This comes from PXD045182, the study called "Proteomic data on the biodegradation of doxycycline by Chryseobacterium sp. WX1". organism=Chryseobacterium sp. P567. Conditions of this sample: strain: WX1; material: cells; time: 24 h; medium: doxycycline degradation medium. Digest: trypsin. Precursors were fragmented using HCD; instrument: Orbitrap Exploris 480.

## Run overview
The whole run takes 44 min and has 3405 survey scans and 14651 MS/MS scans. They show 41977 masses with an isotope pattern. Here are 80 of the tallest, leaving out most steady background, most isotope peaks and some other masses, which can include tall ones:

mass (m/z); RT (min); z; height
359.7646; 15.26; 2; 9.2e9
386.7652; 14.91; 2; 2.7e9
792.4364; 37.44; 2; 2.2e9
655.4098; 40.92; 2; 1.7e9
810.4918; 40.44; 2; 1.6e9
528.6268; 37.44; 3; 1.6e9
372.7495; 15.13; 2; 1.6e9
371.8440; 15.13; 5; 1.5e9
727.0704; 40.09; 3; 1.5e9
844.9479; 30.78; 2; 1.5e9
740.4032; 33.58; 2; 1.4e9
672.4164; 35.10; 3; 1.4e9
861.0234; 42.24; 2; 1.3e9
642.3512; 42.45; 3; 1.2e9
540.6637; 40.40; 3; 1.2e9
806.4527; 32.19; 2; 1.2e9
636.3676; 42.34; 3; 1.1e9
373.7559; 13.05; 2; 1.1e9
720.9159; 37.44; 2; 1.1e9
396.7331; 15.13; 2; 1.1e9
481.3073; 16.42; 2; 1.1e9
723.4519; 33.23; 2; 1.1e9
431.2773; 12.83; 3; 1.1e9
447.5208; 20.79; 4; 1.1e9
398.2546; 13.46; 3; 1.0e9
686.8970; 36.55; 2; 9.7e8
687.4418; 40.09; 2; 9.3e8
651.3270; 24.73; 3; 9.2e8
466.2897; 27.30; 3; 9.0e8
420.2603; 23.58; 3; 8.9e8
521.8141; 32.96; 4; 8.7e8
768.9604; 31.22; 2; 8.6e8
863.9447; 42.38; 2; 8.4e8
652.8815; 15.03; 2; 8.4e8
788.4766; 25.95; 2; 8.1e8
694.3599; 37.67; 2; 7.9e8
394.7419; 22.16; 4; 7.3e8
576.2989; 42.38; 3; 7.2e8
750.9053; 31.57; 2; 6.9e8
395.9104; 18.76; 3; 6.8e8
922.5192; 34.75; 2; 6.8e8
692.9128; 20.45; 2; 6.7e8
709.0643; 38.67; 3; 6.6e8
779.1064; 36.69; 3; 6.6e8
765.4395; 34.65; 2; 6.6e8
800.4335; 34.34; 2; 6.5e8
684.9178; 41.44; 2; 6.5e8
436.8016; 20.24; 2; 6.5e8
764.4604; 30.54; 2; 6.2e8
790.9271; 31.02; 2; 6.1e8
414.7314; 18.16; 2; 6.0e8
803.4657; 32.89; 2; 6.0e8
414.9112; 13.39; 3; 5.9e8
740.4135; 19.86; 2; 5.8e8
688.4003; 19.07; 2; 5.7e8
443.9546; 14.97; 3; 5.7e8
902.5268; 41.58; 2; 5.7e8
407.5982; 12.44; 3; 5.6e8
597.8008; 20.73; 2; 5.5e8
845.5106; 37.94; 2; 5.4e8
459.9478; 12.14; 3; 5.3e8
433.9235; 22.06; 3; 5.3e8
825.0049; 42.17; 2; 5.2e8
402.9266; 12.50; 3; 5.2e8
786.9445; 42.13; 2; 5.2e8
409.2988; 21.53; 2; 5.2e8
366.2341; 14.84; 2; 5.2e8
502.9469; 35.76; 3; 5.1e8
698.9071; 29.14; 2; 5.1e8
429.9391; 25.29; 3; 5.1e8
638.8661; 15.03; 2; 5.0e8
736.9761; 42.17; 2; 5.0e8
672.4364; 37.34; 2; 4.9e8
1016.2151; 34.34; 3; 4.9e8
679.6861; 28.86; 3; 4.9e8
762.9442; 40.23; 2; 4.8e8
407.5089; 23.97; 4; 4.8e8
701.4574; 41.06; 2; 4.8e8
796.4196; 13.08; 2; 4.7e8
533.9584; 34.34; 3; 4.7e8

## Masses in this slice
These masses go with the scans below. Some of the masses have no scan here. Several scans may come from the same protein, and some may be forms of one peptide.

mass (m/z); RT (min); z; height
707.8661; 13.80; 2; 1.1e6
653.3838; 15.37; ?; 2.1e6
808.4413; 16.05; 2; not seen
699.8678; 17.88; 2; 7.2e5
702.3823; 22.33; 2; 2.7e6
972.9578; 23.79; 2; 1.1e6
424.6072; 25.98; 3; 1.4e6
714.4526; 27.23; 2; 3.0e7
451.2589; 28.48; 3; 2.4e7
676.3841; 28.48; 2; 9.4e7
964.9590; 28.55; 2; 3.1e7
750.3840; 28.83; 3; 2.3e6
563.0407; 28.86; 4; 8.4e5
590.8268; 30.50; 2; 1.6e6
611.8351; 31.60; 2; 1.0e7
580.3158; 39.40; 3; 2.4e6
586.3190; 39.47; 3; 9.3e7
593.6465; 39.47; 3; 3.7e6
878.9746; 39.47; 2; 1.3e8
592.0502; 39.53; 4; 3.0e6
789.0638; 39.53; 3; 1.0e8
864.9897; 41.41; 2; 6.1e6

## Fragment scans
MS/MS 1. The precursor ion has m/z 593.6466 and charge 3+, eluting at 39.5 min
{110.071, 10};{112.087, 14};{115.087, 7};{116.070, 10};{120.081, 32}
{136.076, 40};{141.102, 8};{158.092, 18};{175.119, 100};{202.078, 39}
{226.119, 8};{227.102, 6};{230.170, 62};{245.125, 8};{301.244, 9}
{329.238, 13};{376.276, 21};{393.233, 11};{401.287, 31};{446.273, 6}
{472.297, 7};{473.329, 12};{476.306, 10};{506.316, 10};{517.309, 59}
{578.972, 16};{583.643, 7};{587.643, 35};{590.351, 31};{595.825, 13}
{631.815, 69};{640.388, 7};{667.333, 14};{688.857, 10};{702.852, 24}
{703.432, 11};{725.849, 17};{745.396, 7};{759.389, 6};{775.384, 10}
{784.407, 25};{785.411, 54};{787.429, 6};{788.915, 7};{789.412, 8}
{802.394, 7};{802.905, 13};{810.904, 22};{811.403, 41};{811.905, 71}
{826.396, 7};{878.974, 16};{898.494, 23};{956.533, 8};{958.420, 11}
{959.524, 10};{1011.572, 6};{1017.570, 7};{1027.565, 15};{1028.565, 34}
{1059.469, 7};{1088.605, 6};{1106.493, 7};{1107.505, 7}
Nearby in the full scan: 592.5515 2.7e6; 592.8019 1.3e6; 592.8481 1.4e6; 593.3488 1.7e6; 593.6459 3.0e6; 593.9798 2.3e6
Annotation: 112.087 is immonium R-NH3; 120.081 is immonium F; 136.076 is immonium Y; 158.092 is y1-NH3+; 175.119 is y1+; 230.170 is whole tag; 245.125 is y2-NH3+; 301.244 is a1+; 329.238 is b1+; 446.273 is y4+; 476.306 is b2+; 517.309 is y5+; 587.643 is precursor-H2O+++; 590.351 is b3+; 703.432 is b4+; 725.849 is y13++; 958.420 is y9-NH3+; 1059.469 is y10-NH3+
Hits:
- (+229.16)-VFNLTSAYDAAISR with a sodium ion in place of a proton (+21.982 Da) (unlocalised), 0.90

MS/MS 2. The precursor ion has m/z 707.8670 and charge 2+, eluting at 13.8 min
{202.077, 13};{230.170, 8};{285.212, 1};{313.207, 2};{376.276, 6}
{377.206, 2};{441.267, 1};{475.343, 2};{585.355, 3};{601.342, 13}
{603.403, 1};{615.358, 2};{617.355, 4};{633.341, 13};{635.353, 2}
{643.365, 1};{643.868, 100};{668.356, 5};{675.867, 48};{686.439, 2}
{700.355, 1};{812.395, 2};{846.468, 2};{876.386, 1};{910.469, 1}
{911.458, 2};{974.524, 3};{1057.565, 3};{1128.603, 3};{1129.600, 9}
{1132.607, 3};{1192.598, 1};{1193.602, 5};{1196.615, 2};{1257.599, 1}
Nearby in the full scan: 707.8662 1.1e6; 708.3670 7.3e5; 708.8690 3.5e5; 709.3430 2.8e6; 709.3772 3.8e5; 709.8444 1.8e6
Annotation: 230.170 is whole tag; 376.276 is y1+; 377.206 is b1+; 441.267 is b2-CH4SO+; 475.343 is y2+; 603.403 is y3+; 675.867 is precursor-CH4SO++; 686.439 is y4-CH4SO+; 846.468 is y5-CH4SO+; 876.386 is b5-CH4SO+; 910.469 is y5+; 974.524 is y6-CH4SO+
Hits:
- (+229.16)-M(+15.99)QC(+57.02)M(+15.99)QVK(+229.16), 0.90

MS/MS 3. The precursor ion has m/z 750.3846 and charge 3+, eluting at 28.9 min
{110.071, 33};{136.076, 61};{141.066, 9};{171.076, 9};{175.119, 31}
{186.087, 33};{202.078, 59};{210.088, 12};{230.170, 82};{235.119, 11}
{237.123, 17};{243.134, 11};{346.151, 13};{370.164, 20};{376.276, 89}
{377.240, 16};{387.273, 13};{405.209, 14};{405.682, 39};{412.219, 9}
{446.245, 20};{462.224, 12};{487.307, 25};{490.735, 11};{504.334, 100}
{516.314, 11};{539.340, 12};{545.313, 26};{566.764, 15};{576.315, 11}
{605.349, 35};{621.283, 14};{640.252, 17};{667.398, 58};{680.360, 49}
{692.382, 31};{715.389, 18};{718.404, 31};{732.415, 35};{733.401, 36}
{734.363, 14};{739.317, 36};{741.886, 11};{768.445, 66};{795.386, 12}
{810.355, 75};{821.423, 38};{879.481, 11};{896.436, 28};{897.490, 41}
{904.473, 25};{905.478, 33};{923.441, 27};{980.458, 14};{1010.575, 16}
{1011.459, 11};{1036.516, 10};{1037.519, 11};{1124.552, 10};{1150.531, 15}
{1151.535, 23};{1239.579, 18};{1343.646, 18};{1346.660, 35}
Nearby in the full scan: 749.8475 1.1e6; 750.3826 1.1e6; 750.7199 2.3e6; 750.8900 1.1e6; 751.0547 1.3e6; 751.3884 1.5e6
Annotation: 110.071 is immonium H; 136.076 is immonium Y; 230.170 is whole tag; 243.134 is int LE; 370.164 is b7++; 376.276 is y1+; 405.682 is b8++; 462.224 is b9++; 487.307 is y2-NH3+; 490.735 is b10++; 504.334 is y2+; 576.315 is y8-NH3++; 640.252 is b6+; 667.398 is y3+; 739.317 is b7+; 768.445 is y4+; 810.355 is b8+; 879.481 is y5-H2O+; 897.490 is y5+; 923.441 is b9+; 980.458 is b10+; 1010.575 is y6+; 1150.531 is b12-H2O+; 1239.579 is b13+
Hits:
- HSTPC(+57.02)GVAIGTSALETYQK(+229.16), 0.99

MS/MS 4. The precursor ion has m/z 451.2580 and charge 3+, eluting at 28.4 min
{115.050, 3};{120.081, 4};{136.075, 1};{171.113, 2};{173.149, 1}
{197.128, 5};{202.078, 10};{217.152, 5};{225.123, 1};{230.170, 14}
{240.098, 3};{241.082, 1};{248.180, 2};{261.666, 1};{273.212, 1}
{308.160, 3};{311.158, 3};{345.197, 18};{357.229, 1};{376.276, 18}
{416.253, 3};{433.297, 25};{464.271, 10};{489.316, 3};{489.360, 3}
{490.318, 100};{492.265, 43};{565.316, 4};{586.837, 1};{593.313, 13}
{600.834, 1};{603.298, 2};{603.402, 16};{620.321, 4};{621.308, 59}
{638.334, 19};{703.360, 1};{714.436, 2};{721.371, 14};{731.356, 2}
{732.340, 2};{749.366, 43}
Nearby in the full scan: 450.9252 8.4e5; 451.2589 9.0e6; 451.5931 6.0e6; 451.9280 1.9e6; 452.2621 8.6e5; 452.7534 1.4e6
Annotation: 115.050 is int GG; 120.081 is immonium F; 171.113 is int LG; 217.152 is y2++; 230.170 is whole tag; 345.197 is b1+; 376.276 is y1+; 433.297 is y2+; 464.271 is a2+; 490.318 is y3+; 492.265 is b2+; 593.313 is a3+; 603.298 is b3-H2O+; 603.402 is y4+; 621.308 is b3+; 714.436 is y5-NH3+; 721.371 is a4+; 731.356 is b4-H2O+; 732.340 is b4-NH3+; 749.366 is b4+
Hits:
- (+229.16)-DFEQLGGK(+229.16), 0.99

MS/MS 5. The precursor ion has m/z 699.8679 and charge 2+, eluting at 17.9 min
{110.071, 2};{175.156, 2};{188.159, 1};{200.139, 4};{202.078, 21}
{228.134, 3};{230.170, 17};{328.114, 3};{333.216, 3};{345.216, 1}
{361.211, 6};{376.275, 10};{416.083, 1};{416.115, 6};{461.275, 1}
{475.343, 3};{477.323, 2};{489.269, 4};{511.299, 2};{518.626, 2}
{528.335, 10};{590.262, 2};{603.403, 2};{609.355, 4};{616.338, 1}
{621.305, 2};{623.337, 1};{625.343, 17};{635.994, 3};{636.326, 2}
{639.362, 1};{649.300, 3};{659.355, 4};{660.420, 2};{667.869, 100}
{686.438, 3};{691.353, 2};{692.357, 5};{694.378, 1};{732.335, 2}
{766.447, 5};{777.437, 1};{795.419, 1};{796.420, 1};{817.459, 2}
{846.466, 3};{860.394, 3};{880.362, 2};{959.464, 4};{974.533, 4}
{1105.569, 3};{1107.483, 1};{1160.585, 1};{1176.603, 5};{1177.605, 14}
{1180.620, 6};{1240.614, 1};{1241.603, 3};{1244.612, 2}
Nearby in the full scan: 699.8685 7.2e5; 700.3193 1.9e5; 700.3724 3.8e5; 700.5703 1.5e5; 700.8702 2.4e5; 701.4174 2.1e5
Compared with scan 2, this peptide measures about 16.00 Da lighter. Shared peaks include that scan's y1+, y2+ and y3+. Shifted by that mass: that scan's b1+ to 361.211.
Annotation: 230.170 is whole tag; 333.216 is a1+; 361.211 is b1+; 376.275 is y1+; 461.275 is a2+; 475.343 is y2+; 489.269 is b2+; 603.403 is y3+; 621.305 is a3+; 649.300 is b3+; 667.869 is precursor-CH4SO++; 686.438 is y4-CH4SO+; 691.353 is precursor-NH3++; 732.335 is b4-CH4SO+; 846.466 is y5-CH4SO+; 860.394 is b5-CH4SO+; 959.464 is b6-CH4SO+; 974.533 is y6-CH4SO+
Hits:
- (+229.16)-MQC(+57.02)M(+15.99)QVK(+229.16), 0.90

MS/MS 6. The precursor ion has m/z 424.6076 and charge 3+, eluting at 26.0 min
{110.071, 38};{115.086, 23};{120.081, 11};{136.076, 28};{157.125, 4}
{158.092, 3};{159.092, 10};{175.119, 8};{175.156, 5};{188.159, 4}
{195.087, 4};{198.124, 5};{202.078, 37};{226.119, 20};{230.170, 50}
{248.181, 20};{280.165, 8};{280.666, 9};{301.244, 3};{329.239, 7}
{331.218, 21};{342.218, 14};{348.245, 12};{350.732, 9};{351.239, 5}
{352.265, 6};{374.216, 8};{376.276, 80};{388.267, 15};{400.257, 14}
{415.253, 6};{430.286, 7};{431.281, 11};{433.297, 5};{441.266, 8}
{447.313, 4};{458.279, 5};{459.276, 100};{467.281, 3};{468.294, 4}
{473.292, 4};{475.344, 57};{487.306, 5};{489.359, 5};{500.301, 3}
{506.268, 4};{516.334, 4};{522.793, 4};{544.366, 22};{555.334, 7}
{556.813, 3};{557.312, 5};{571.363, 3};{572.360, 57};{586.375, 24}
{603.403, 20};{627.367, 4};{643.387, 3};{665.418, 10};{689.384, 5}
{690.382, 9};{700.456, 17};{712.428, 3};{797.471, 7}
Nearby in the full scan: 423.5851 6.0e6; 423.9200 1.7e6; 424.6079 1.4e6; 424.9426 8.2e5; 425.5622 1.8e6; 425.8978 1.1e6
Annotation: 198.124 is int PQ-CO; 226.119 is int PQ; 230.170 is whole tag; 331.218 is b1+; 342.218 is y4-NH3++; 350.732 is y4++; 376.276 is y1+; 431.281 is a2+; 441.266 is b2-H2O+; 459.276 is b2+; 475.344 is y2+; 544.366 is a3+; 555.334 is b3-NH3+; 572.360 is b3+; 586.375 is y3-NH3+; 603.403 is y3+; 700.456 is y4+; 797.471 is b5+
Hits:
- (+229.16)-TQLPQVK(+229.16), 0.98

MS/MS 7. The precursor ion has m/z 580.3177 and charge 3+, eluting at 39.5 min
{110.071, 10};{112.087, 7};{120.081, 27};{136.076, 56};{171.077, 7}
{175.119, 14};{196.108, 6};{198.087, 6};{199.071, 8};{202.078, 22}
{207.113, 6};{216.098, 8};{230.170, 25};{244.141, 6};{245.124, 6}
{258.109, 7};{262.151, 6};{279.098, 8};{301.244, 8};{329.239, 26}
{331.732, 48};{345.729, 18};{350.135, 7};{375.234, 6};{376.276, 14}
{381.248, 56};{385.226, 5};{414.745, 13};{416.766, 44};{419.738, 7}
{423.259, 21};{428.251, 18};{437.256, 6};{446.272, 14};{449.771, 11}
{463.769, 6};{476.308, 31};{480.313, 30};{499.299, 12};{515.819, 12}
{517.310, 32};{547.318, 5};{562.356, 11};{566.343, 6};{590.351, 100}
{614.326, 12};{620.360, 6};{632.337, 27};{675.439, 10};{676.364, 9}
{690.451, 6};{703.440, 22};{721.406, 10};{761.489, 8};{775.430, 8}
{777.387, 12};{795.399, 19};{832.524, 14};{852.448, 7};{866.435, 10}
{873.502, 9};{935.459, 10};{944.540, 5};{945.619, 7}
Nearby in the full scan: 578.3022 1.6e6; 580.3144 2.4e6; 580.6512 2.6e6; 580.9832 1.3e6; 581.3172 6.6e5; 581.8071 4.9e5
Against scan 1, the neutral mass is about 39.99 Da lighter. The peaks in common include scan 1's b1+, b2+, b3+, b4+, y1+, y4+ and y5+.
Annotation: 112.087 is immonium R-NH3; 120.081 is immonium F; 136.076 is immonium Y; 171.077 is int TS(-18.01); 175.119 is y1+; 230.170 is whole tag; 244.141 is y2-H2O+; 245.124 is y2-NH3+; 258.109 is int DAA; 262.151 is y2+; 279.098 is int YD; 301.244 is a1+; 329.239 is b1+; 350.135 is int AYD; 375.234 is y3+; 446.272 is y4+; 476.308 is b2+; 499.299 is y5-H2O+; 517.310 is y5+; 562.356 is a3+; 590.351 is b3+; 614.326 is y6-H2O+; 632.337 is y6+; 675.439 is a4+; 703.440 is b4+; 777.387 is y7-H2O+; 795.399 is y7+; 866.435 is y8+; 873.502 is b6+; 935.459 is y9+; 944.540 is b7+
Hits:
- (+229.16)-VFNLTS(-18.01)AYDAAISR, 0.65
- (+229.16)-VFNLT(-18.01)SAYDAAISR, 0.25

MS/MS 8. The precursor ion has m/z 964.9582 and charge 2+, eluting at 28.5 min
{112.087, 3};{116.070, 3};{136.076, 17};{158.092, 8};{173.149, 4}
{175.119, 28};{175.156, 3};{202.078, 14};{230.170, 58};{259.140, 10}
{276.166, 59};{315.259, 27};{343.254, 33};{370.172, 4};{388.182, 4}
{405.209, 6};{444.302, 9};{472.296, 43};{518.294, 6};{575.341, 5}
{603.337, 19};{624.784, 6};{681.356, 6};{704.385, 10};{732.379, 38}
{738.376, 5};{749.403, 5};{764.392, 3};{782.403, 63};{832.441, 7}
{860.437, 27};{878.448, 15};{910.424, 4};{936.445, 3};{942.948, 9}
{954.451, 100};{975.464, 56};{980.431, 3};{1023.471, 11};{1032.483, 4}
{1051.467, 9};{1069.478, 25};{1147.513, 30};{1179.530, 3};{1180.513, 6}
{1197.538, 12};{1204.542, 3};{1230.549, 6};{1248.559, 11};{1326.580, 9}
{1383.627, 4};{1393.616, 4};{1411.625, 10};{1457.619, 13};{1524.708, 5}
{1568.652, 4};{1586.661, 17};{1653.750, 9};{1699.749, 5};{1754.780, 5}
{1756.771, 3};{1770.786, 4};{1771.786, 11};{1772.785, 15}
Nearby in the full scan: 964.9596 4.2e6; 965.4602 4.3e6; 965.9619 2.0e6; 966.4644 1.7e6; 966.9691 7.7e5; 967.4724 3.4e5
Annotation: 112.087 is immonium R-NH3; 136.076 is immonium Y; 158.092 is y1-NH3+; 175.119 is y1+; 230.170 is whole tag; 259.140 is y2-NH3+; 276.166 is y2+; 315.259 is a1+; 343.254 is b1+; 388.182 is y3-NH3+; 405.209 is y3+; 444.302 is a2+; 472.296 is b2+; 518.294 is y4+; 575.341 is a3+; 603.337 is b3+; 681.356 is y5+; 704.385 is a4+; 732.379 is b4+; 764.392 is y6-H2O+; 782.403 is y6+; 832.441 is a5+; 860.437 is b5+; 936.445 is y8-H2O+; 954.451 is y8+; 975.464 is b6+; 1032.483 is b7+; 1051.467 is y9-H2O+; 1069.478 is y9+; 1147.513 is b8+; 1179.530 is y10-H2O+; 1180.513 is y10-NH3+; 1197.538 is y10+; 1230.549 is b9-H2O+; 1248.559 is b9+; 1326.580 is y11+; 1383.627 is a10+; 1393.616 is b10-H2O+; 1411.625 is b10+; 1457.619 is y12+; 1524.708 is b11+; 1568.652 is y13-H2O+; 1586.661 is y13+; 1653.750 is b12+
Hits:
- (+229.16)-IEMEQN(+0.98)GDTYIETR, 0.50
- (+229.16)-LEMEQN(+0.98)GDTYIETR, 0.50

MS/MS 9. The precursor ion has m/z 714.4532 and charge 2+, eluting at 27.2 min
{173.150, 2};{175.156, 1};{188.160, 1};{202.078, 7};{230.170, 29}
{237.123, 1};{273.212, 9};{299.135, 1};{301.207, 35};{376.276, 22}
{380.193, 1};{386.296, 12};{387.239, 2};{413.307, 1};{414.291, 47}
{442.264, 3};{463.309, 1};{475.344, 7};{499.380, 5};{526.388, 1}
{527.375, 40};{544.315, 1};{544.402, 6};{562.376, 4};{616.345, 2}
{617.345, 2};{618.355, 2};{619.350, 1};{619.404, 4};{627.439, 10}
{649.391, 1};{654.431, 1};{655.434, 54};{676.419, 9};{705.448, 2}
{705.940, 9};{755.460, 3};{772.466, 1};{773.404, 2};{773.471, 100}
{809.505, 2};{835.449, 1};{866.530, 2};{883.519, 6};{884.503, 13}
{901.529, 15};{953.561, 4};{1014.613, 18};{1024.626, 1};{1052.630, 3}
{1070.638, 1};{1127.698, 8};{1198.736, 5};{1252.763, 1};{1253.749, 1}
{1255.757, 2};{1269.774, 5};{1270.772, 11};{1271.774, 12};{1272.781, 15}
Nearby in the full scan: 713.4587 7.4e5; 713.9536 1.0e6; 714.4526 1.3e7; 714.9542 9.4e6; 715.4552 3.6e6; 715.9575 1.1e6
Annotation: 230.170 is whole tag; 273.212 is a1+; 299.135 is int PGGS; 301.207 is b1+; 376.276 is y1+; 386.296 is a2+; 387.239 is y6++; 414.291 is b2+; 442.264 is y7-H2O++; 475.344 is y2+; 499.380 is a3+; 527.375 is b3+; 562.376 is y3+; 619.404 is y4+; 627.439 is a4+; 655.434 is b4+; 676.419 is y5+; 705.448 is precursor-H2O++; 705.940 is precursor-NH3++; 755.460 is y6-H2O+; 773.471 is y6+; 809.505 is b6+; 866.530 is b7+; 883.519 is y7-H2O+; 884.503 is y7-NH3+; 901.529 is y7+; 953.561 is b8+; 1014.613 is y8+; 1052.630 is b9+; 1127.698 is y9+
Hits:
- (+229.16)-AIIQPGGSVK(+229.16), 0.99

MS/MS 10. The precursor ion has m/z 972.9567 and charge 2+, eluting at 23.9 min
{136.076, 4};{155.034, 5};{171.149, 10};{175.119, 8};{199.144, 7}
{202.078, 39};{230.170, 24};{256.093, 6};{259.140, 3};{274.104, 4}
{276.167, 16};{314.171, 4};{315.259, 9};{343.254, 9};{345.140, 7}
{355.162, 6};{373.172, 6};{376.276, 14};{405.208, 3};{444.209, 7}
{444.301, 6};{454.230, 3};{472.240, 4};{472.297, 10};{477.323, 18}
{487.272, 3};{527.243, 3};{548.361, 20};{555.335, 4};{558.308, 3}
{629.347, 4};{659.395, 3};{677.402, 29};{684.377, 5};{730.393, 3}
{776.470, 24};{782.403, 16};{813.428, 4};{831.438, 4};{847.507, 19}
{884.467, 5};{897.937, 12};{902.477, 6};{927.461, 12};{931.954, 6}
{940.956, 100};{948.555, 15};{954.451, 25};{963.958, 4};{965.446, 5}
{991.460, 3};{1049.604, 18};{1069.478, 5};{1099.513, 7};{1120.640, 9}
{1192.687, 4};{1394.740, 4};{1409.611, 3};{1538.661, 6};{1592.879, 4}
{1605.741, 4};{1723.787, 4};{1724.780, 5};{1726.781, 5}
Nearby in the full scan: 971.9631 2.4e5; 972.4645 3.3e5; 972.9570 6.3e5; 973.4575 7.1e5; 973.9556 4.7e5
Annotation: 136.076 is immonium Y; 175.119 is y1+; 230.170 is whole tag; 259.140 is y2-NH3+; 276.167 is y2+; 315.259 is a1+; 343.254 is b1+; 405.208 is y3+; 444.301 is a2+; 472.297 is b2+; 555.335 is b3-CH4SO+; 684.377 is b4-CH4SO+; 782.403 is y6+; 927.461 is b6-CH4SO+; 940.956 is precursor-CH4SO++; 954.451 is y8+; 963.958 is precursor-H2O++; 991.460 is b6+; 1069.478 is y9+; 1099.513 is b8-CH4SO+; 1409.611 is b10-H2O+; 1538.661 is y13-CH4SO+; 1605.741 is b12-CH4SO+
Hits:
- (+229.16)-IEM(+15.99)EQN(+0.98)GDTYIETR, 0.50
- (+229.16)-LEM(+15.99)EQN(+0.98)GDTYIETR, 0.50

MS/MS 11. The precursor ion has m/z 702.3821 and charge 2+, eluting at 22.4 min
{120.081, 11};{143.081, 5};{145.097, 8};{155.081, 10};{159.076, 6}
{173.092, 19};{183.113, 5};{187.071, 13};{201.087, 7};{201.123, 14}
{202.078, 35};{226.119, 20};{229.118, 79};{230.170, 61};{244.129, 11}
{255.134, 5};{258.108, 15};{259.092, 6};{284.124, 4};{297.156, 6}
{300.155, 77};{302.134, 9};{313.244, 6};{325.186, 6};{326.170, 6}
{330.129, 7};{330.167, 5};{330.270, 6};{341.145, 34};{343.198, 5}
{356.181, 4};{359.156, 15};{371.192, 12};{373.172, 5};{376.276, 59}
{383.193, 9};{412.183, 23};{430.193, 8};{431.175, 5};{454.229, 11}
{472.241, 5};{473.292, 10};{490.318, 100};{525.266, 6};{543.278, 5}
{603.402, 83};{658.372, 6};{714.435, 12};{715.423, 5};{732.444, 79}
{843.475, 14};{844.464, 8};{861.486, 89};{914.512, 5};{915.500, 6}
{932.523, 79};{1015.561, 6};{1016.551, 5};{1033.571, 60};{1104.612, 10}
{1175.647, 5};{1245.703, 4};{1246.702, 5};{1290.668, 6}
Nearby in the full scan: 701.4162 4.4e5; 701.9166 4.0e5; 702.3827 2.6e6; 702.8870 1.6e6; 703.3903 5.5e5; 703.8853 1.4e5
Annotation: 143.081 is int AA; 145.097 is int AT-CO; 155.081 is int AT-H2O; 159.076 is int DA-CO; 173.092 is int AT; 187.071 is int DA; 201.087 is int AE; 201.123 is a2+; 226.119 is int AAT-H2O; 229.118 is b2+; 230.170 is whole tag; 244.129 is int AAT; 258.108 is int DAA; 259.092 is int EE; 284.124 is int TAE-H2O; 300.155 is b3+; 302.134 is int TAE; 330.129 is int AEE; 343.198 is a4+; 359.156 is int DAAT; 371.192 is b4+; 373.172 is int ATAE; 376.276 is y1+; 431.175 is int TAEE; 454.229 is b5-H2O+; 472.241 is b5+; 473.292 is y2-NH3+; 490.318 is y2+; 525.266 is b6-H2O+; 543.278 is b6+; 603.402 is y3+; 714.435 is y4-H2O+; 715.423 is y4-NH3+; 732.444 is y4+; 843.475 is y5-H2O+; 844.464 is y5-NH3+; 861.486 is y5+; 914.512 is y6-H2O+; 915.500 is y6-NH3+; 932.523 is y6+; 1015.561 is y7-H2O+; 1016.551 is y7-NH3+; 1033.571 is y7+; 1104.612 is y8+; 1175.647 is y9+; 1290.668 is y10+
Hits:
- IDAATAEELNK(+229.16), 0.99

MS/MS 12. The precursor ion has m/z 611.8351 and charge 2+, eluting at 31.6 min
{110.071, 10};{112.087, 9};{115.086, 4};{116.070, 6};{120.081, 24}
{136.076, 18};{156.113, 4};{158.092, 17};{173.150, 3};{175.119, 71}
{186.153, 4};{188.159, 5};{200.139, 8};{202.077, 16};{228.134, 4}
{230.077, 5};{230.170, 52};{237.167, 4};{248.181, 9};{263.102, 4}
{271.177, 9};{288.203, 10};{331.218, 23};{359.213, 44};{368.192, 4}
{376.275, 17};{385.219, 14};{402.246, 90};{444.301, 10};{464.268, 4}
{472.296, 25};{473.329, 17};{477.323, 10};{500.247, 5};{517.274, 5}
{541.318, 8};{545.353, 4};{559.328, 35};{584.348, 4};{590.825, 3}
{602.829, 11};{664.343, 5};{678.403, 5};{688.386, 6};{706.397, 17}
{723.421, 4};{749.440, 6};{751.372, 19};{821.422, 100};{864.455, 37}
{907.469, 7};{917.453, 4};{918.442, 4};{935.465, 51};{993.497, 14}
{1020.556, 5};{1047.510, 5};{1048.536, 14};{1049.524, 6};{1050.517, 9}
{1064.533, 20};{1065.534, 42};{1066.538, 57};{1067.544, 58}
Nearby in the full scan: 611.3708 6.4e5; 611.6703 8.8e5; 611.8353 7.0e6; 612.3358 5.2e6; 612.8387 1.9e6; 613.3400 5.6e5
Annotation: 112.087 is immonium R-NH3; 120.081 is immonium F; 158.092 is y1-NH3+; 175.119 is y1+; 200.139 is int NL-CO; 228.134 is int NL; 230.077 is int N(+0.98)N; 230.170 is whole tag; 263.102 is int FN(+0.98); 271.177 is y2-NH3+; 288.203 is y2+; 331.218 is a1+; 359.213 is b1+; 385.219 is y3-NH3+; 402.246 is y3+; 444.301 is a2+; 472.296 is b2+; 500.247 is y4-NH3+; 517.274 is y4+; 541.318 is b3-H2O+; 559.328 is b3+; 602.829 is precursor-H2O++; 664.343 is y5+; 678.403 is a4+; 688.386 is b4-H2O+; 706.397 is b4+; 751.372 is y6+; 821.422 is b5+; 864.455 is y7+; 907.469 is a6+; 917.453 is b6-H2O+; 918.442 is b6-NH3+; 935.465 is b6+
Hits:
- (+229.16)-ELSFN(+0.98)NLR, 0.99

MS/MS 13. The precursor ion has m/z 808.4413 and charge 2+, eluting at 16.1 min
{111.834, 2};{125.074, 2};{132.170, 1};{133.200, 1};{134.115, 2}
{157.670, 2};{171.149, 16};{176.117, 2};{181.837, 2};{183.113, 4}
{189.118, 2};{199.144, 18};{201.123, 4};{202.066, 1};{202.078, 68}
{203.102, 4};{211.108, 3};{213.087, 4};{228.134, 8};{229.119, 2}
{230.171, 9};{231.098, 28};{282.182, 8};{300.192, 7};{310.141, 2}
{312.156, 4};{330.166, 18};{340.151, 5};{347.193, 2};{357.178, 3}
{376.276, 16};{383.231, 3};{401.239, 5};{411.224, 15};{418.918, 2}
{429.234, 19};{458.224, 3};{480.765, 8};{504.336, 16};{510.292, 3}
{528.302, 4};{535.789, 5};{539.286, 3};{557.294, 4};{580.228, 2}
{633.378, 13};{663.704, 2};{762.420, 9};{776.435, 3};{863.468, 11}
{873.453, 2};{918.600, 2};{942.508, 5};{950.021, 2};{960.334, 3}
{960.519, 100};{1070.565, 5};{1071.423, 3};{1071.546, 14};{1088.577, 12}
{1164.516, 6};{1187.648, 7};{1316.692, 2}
Annotation: 171.149 is a2+; 183.113 is int VT-H2O; 199.144 is b2+; 201.123 is int VT; 203.102 is int TE-CO; 211.108 is int EV-H2O; 213.087 is int TE-H2O; 228.134 is int VQ; 229.119 is int EV; 230.171 is whole tag; 231.098 is int TE; 282.182 is b3-H2O+; 300.192 is b3+; 312.156 is int VTE-H2O; 330.166 is int VTE; 357.178 is int EVQ; 376.276 is y1+; 401.239 is a4+; 411.224 is b4-H2O+; 429.234 is b4+; 458.224 is int TEVQ; 480.765 is y6++; 504.336 is y2+; 510.292 is b5-H2O+; 528.302 is b5+; 535.789 is y7-H2O++; 633.378 is y3+; 762.420 is y4+; 863.468 is y5+; 942.508 is y6-H2O+; 960.519 is y6+; 1070.565 is y7-H2O+; 1071.546 is y7-NH3+; 1088.577 is y7+; 1187.648 is y8+; 1316.692 is y9+
Hits:
- VVTEVQPTEEQK(+229.16), 0.99

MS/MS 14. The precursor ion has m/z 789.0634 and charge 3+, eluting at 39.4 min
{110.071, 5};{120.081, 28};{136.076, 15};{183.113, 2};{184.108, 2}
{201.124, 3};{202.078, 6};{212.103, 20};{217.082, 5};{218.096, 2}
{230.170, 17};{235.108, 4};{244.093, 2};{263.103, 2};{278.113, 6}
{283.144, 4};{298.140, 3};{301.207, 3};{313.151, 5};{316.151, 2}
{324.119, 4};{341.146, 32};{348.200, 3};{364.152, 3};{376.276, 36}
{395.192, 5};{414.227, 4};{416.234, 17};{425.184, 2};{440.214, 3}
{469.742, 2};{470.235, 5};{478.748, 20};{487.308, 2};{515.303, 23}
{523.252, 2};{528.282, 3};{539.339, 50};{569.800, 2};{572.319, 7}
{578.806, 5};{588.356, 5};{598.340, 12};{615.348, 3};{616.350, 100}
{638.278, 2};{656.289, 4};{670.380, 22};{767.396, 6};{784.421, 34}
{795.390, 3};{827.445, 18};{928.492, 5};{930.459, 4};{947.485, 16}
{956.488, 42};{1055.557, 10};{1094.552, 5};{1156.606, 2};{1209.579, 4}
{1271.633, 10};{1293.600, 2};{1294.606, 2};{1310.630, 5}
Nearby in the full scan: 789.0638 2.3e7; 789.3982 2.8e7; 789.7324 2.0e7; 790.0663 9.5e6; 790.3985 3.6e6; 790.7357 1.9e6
Annotation: 120.081 is immonium F; 136.076 is immonium Y; 183.113 is int VT-H2O; 184.108 is int PN-CO; 201.124 is int VT; 212.103 is int PN; 217.082 is int TD; 230.170 is whole tag; 235.108 is int DF-CO; 244.093 is int NE; 263.103 is int DF; 278.113 is int YN; 298.140 is int DVT-H2O; 301.207 is b1+; 313.151 is int TPN; 316.151 is int DVT; 341.146 is int PNE; 364.152 is int TDF; 376.276 is y1+; 416.234 is b2+; 425.184 is int FYN; 440.214 is int PNEV; 487.308 is a3+; 515.303 is b3+; 539.339 is y2+; 588.356 is a4+; 598.340 is b4-H2O+; 616.350 is b4+; 656.289 is int PNEVTD; 670.380 is y3+; 767.396 is y4-NH3+; 784.421 is y4+; 827.445 is b6+; 928.492 is a7+; 930.459 is y5-NH3+; 947.485 is y5+; 956.488 is b7+; 1055.557 is b8+; 1094.552 is y6+; 1156.606 is b9+; 1209.579 is y7+; 1271.633 is b10+; 1293.600 is y8-NH3+; 1294.606 is y8-NH3+ isotope; 1310.630 is y8+
Hits:
- (+229.16)-ADVTPNEVTDFYNMYK(+229.16), 0.99

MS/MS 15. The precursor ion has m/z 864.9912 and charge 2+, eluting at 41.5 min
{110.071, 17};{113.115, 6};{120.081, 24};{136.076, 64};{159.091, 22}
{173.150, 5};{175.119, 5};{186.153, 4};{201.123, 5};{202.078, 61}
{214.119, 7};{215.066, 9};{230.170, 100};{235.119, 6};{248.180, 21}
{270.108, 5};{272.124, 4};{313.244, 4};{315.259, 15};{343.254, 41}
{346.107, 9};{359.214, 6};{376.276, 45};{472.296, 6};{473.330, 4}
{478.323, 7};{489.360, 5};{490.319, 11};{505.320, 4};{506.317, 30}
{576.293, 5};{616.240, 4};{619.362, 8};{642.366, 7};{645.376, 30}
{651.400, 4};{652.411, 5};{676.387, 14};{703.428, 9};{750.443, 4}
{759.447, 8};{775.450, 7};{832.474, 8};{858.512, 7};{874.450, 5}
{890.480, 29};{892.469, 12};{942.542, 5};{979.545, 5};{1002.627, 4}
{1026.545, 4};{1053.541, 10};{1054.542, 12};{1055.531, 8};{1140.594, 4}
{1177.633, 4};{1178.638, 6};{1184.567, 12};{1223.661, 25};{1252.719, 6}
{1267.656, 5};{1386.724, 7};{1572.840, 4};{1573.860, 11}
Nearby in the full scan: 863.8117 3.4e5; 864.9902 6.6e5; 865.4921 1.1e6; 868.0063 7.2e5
Annotation: 120.081 is immonium F; 136.076 is immonium Y; 230.170 is whole tag; 315.259 is a1+; 343.254 is b1+; 376.276 is y1+; 478.323 is a2+; 490.319 is y2+; 506.317 is b2+; 703.428 is y4+; 750.443 is b4+; 832.474 is y5+; 979.545 is y6+; 1026.545 is b6+; 1140.594 is b7+; 1223.661 is y8+; 1386.724 is y9+
Hits:
- (+229.16)-LYPFFENVNK(+229.16), 0.99

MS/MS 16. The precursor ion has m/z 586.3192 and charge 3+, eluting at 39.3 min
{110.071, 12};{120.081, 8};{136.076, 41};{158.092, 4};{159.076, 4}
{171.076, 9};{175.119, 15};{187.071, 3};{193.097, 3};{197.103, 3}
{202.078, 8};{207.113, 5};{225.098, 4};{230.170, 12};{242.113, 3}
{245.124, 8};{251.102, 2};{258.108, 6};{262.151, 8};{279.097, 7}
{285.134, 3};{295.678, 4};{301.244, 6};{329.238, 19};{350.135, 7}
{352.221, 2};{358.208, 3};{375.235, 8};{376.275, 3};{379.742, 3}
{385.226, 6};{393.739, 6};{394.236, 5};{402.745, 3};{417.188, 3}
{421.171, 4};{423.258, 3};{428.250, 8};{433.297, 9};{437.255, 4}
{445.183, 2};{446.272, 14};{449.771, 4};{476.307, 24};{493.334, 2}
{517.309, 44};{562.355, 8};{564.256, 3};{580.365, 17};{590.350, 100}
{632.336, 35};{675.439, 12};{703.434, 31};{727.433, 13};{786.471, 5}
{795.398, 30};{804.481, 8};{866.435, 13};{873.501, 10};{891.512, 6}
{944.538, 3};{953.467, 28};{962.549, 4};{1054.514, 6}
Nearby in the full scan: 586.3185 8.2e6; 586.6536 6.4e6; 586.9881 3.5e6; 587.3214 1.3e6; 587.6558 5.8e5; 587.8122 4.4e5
Against scan 1, the neutral mass is about 21.98 Da lighter. The peaks in common include that scan's b1+, b2+, b3+, b4+, y1+, y4+ and y5+.
Annotation: 120.081 is immonium F; 136.076 is immonium Y; 158.092 is y1-NH3+; 159.076 is int SA; 175.119 is y1+; 187.071 is int DA; 230.170 is whole tag; 245.124 is y2-NH3+; 251.102 is int YD-CO; 258.108 is int DAA; 262.151 is y2+; 279.097 is int YD; 301.244 is a1+; 329.238 is b1+; 350.135 is int AYD; 358.208 is y3-NH3+; 375.235 is y3+; 421.171 is int AYDA; 446.272 is y4+; 476.307 is b2+; 517.309 is y5+; 562.355 is a3+; 590.350 is b3+; 632.336 is y6+; 675.439 is a4+; 703.434 is b4+; 786.471 is b5-H2O+; 795.398 is y7+; 804.481 is b5+; 866.435 is y8+; 873.501 is b6-H2O+; 891.512 is b6+; 944.538 is b7-H2O+; 953.467 is y9+; 962.549 is b7+; 1054.514 is y10+
Hits:
- (+229.16)-VFNLTSAYDAAISR, 0.99

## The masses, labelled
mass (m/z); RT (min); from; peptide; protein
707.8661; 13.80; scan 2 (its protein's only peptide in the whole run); (+229.16)-M(+15.99)QC(+57.02)M(+15.99)QVK(+229.16); DUF4377 domain-containing protein (A0A411DTY4) (rests on one peptide)
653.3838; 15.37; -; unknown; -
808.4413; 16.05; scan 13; VVTEVQPTEEQK(+229.16); purH
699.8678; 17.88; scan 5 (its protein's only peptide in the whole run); (+229.16)-MQC(+57.02)M(+15.99)QVK(+229.16); DUF4377 domain-containing protein (A0A411DTY4) (rests on one peptide)
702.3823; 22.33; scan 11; IDAATAEELNK(+229.16); purH
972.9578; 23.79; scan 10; (+229.16)-IEM(+15.99)EQN(+0.98)GDTYIETR (I or L uncertain); purH
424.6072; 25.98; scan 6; (+229.16)-TQLPQVK(+229.16); Peptidylprolyl isomerase (A0A411DQT4)
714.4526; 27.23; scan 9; (+229.16)-AIIQPGGSVK(+229.16); purH
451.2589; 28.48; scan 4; (+229.16)-DFEQLGGK(+229.16); purH
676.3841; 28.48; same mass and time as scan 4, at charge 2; (+229.16)-DFEQLGGK(+229.16); purH
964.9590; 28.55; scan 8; (+229.16)-IEMEQN(+0.98)GDTYIETR (I or L uncertain); purH
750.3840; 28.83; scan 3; HSTPC(+57.02)GVAIGTSALETYQK(+229.16); purH
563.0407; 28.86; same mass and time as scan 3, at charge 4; HSTPC(+57.02)GVAIGTSALETYQK(+229.16); purH
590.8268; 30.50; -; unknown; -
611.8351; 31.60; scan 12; (+229.16)-ELSFN(+0.98)NLR; purH
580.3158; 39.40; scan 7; (+229.16)-VFNLTS(-18.01)AYDAAISR (site uncertain); purH
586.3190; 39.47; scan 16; (+229.16)-VFNLTSAYDAAISR; purH
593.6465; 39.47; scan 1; (+229.16)-VFNLTSAYDAAISR with a sodium ion in place of a proton (+21.982 Da) (unlocalised); purH
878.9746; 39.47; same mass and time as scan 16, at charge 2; (+229.16)-VFNLTSAYDAAISR; purH
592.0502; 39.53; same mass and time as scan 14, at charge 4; (+229.16)-ADVTPNEVTDFYNMYK(+229.16); Peptidylprolyl isomerase (A0A411DQT4)
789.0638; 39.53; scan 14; (+229.16)-ADVTPNEVTDFYNMYK(+229.16); Peptidylprolyl isomerase (A0A411DQT4)
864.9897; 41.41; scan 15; (+229.16)-LYPFFENVNK(+229.16); purH

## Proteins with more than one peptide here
- Scans 1, 3, 4, 7, 8, 9, 10, 11, 12, 13, 15 and 16: 9 peptides of Bifunctional purine biosynthesis protein PurH (purH, A0A411DM61, Chryseobacterium indologenes). These scans cover residues 103-112, 155-168, 175-188, 233-248, 271-289, 309-319, 381-392 and 471-480 of its 505 residues.
- Scans 6 and 14: 2 peptides of Peptidylprolyl isomerase (EU348_16520, A0A411DQT4, Chryseobacterium indologenes). These scans cover residues 155-177 of its 455 residues.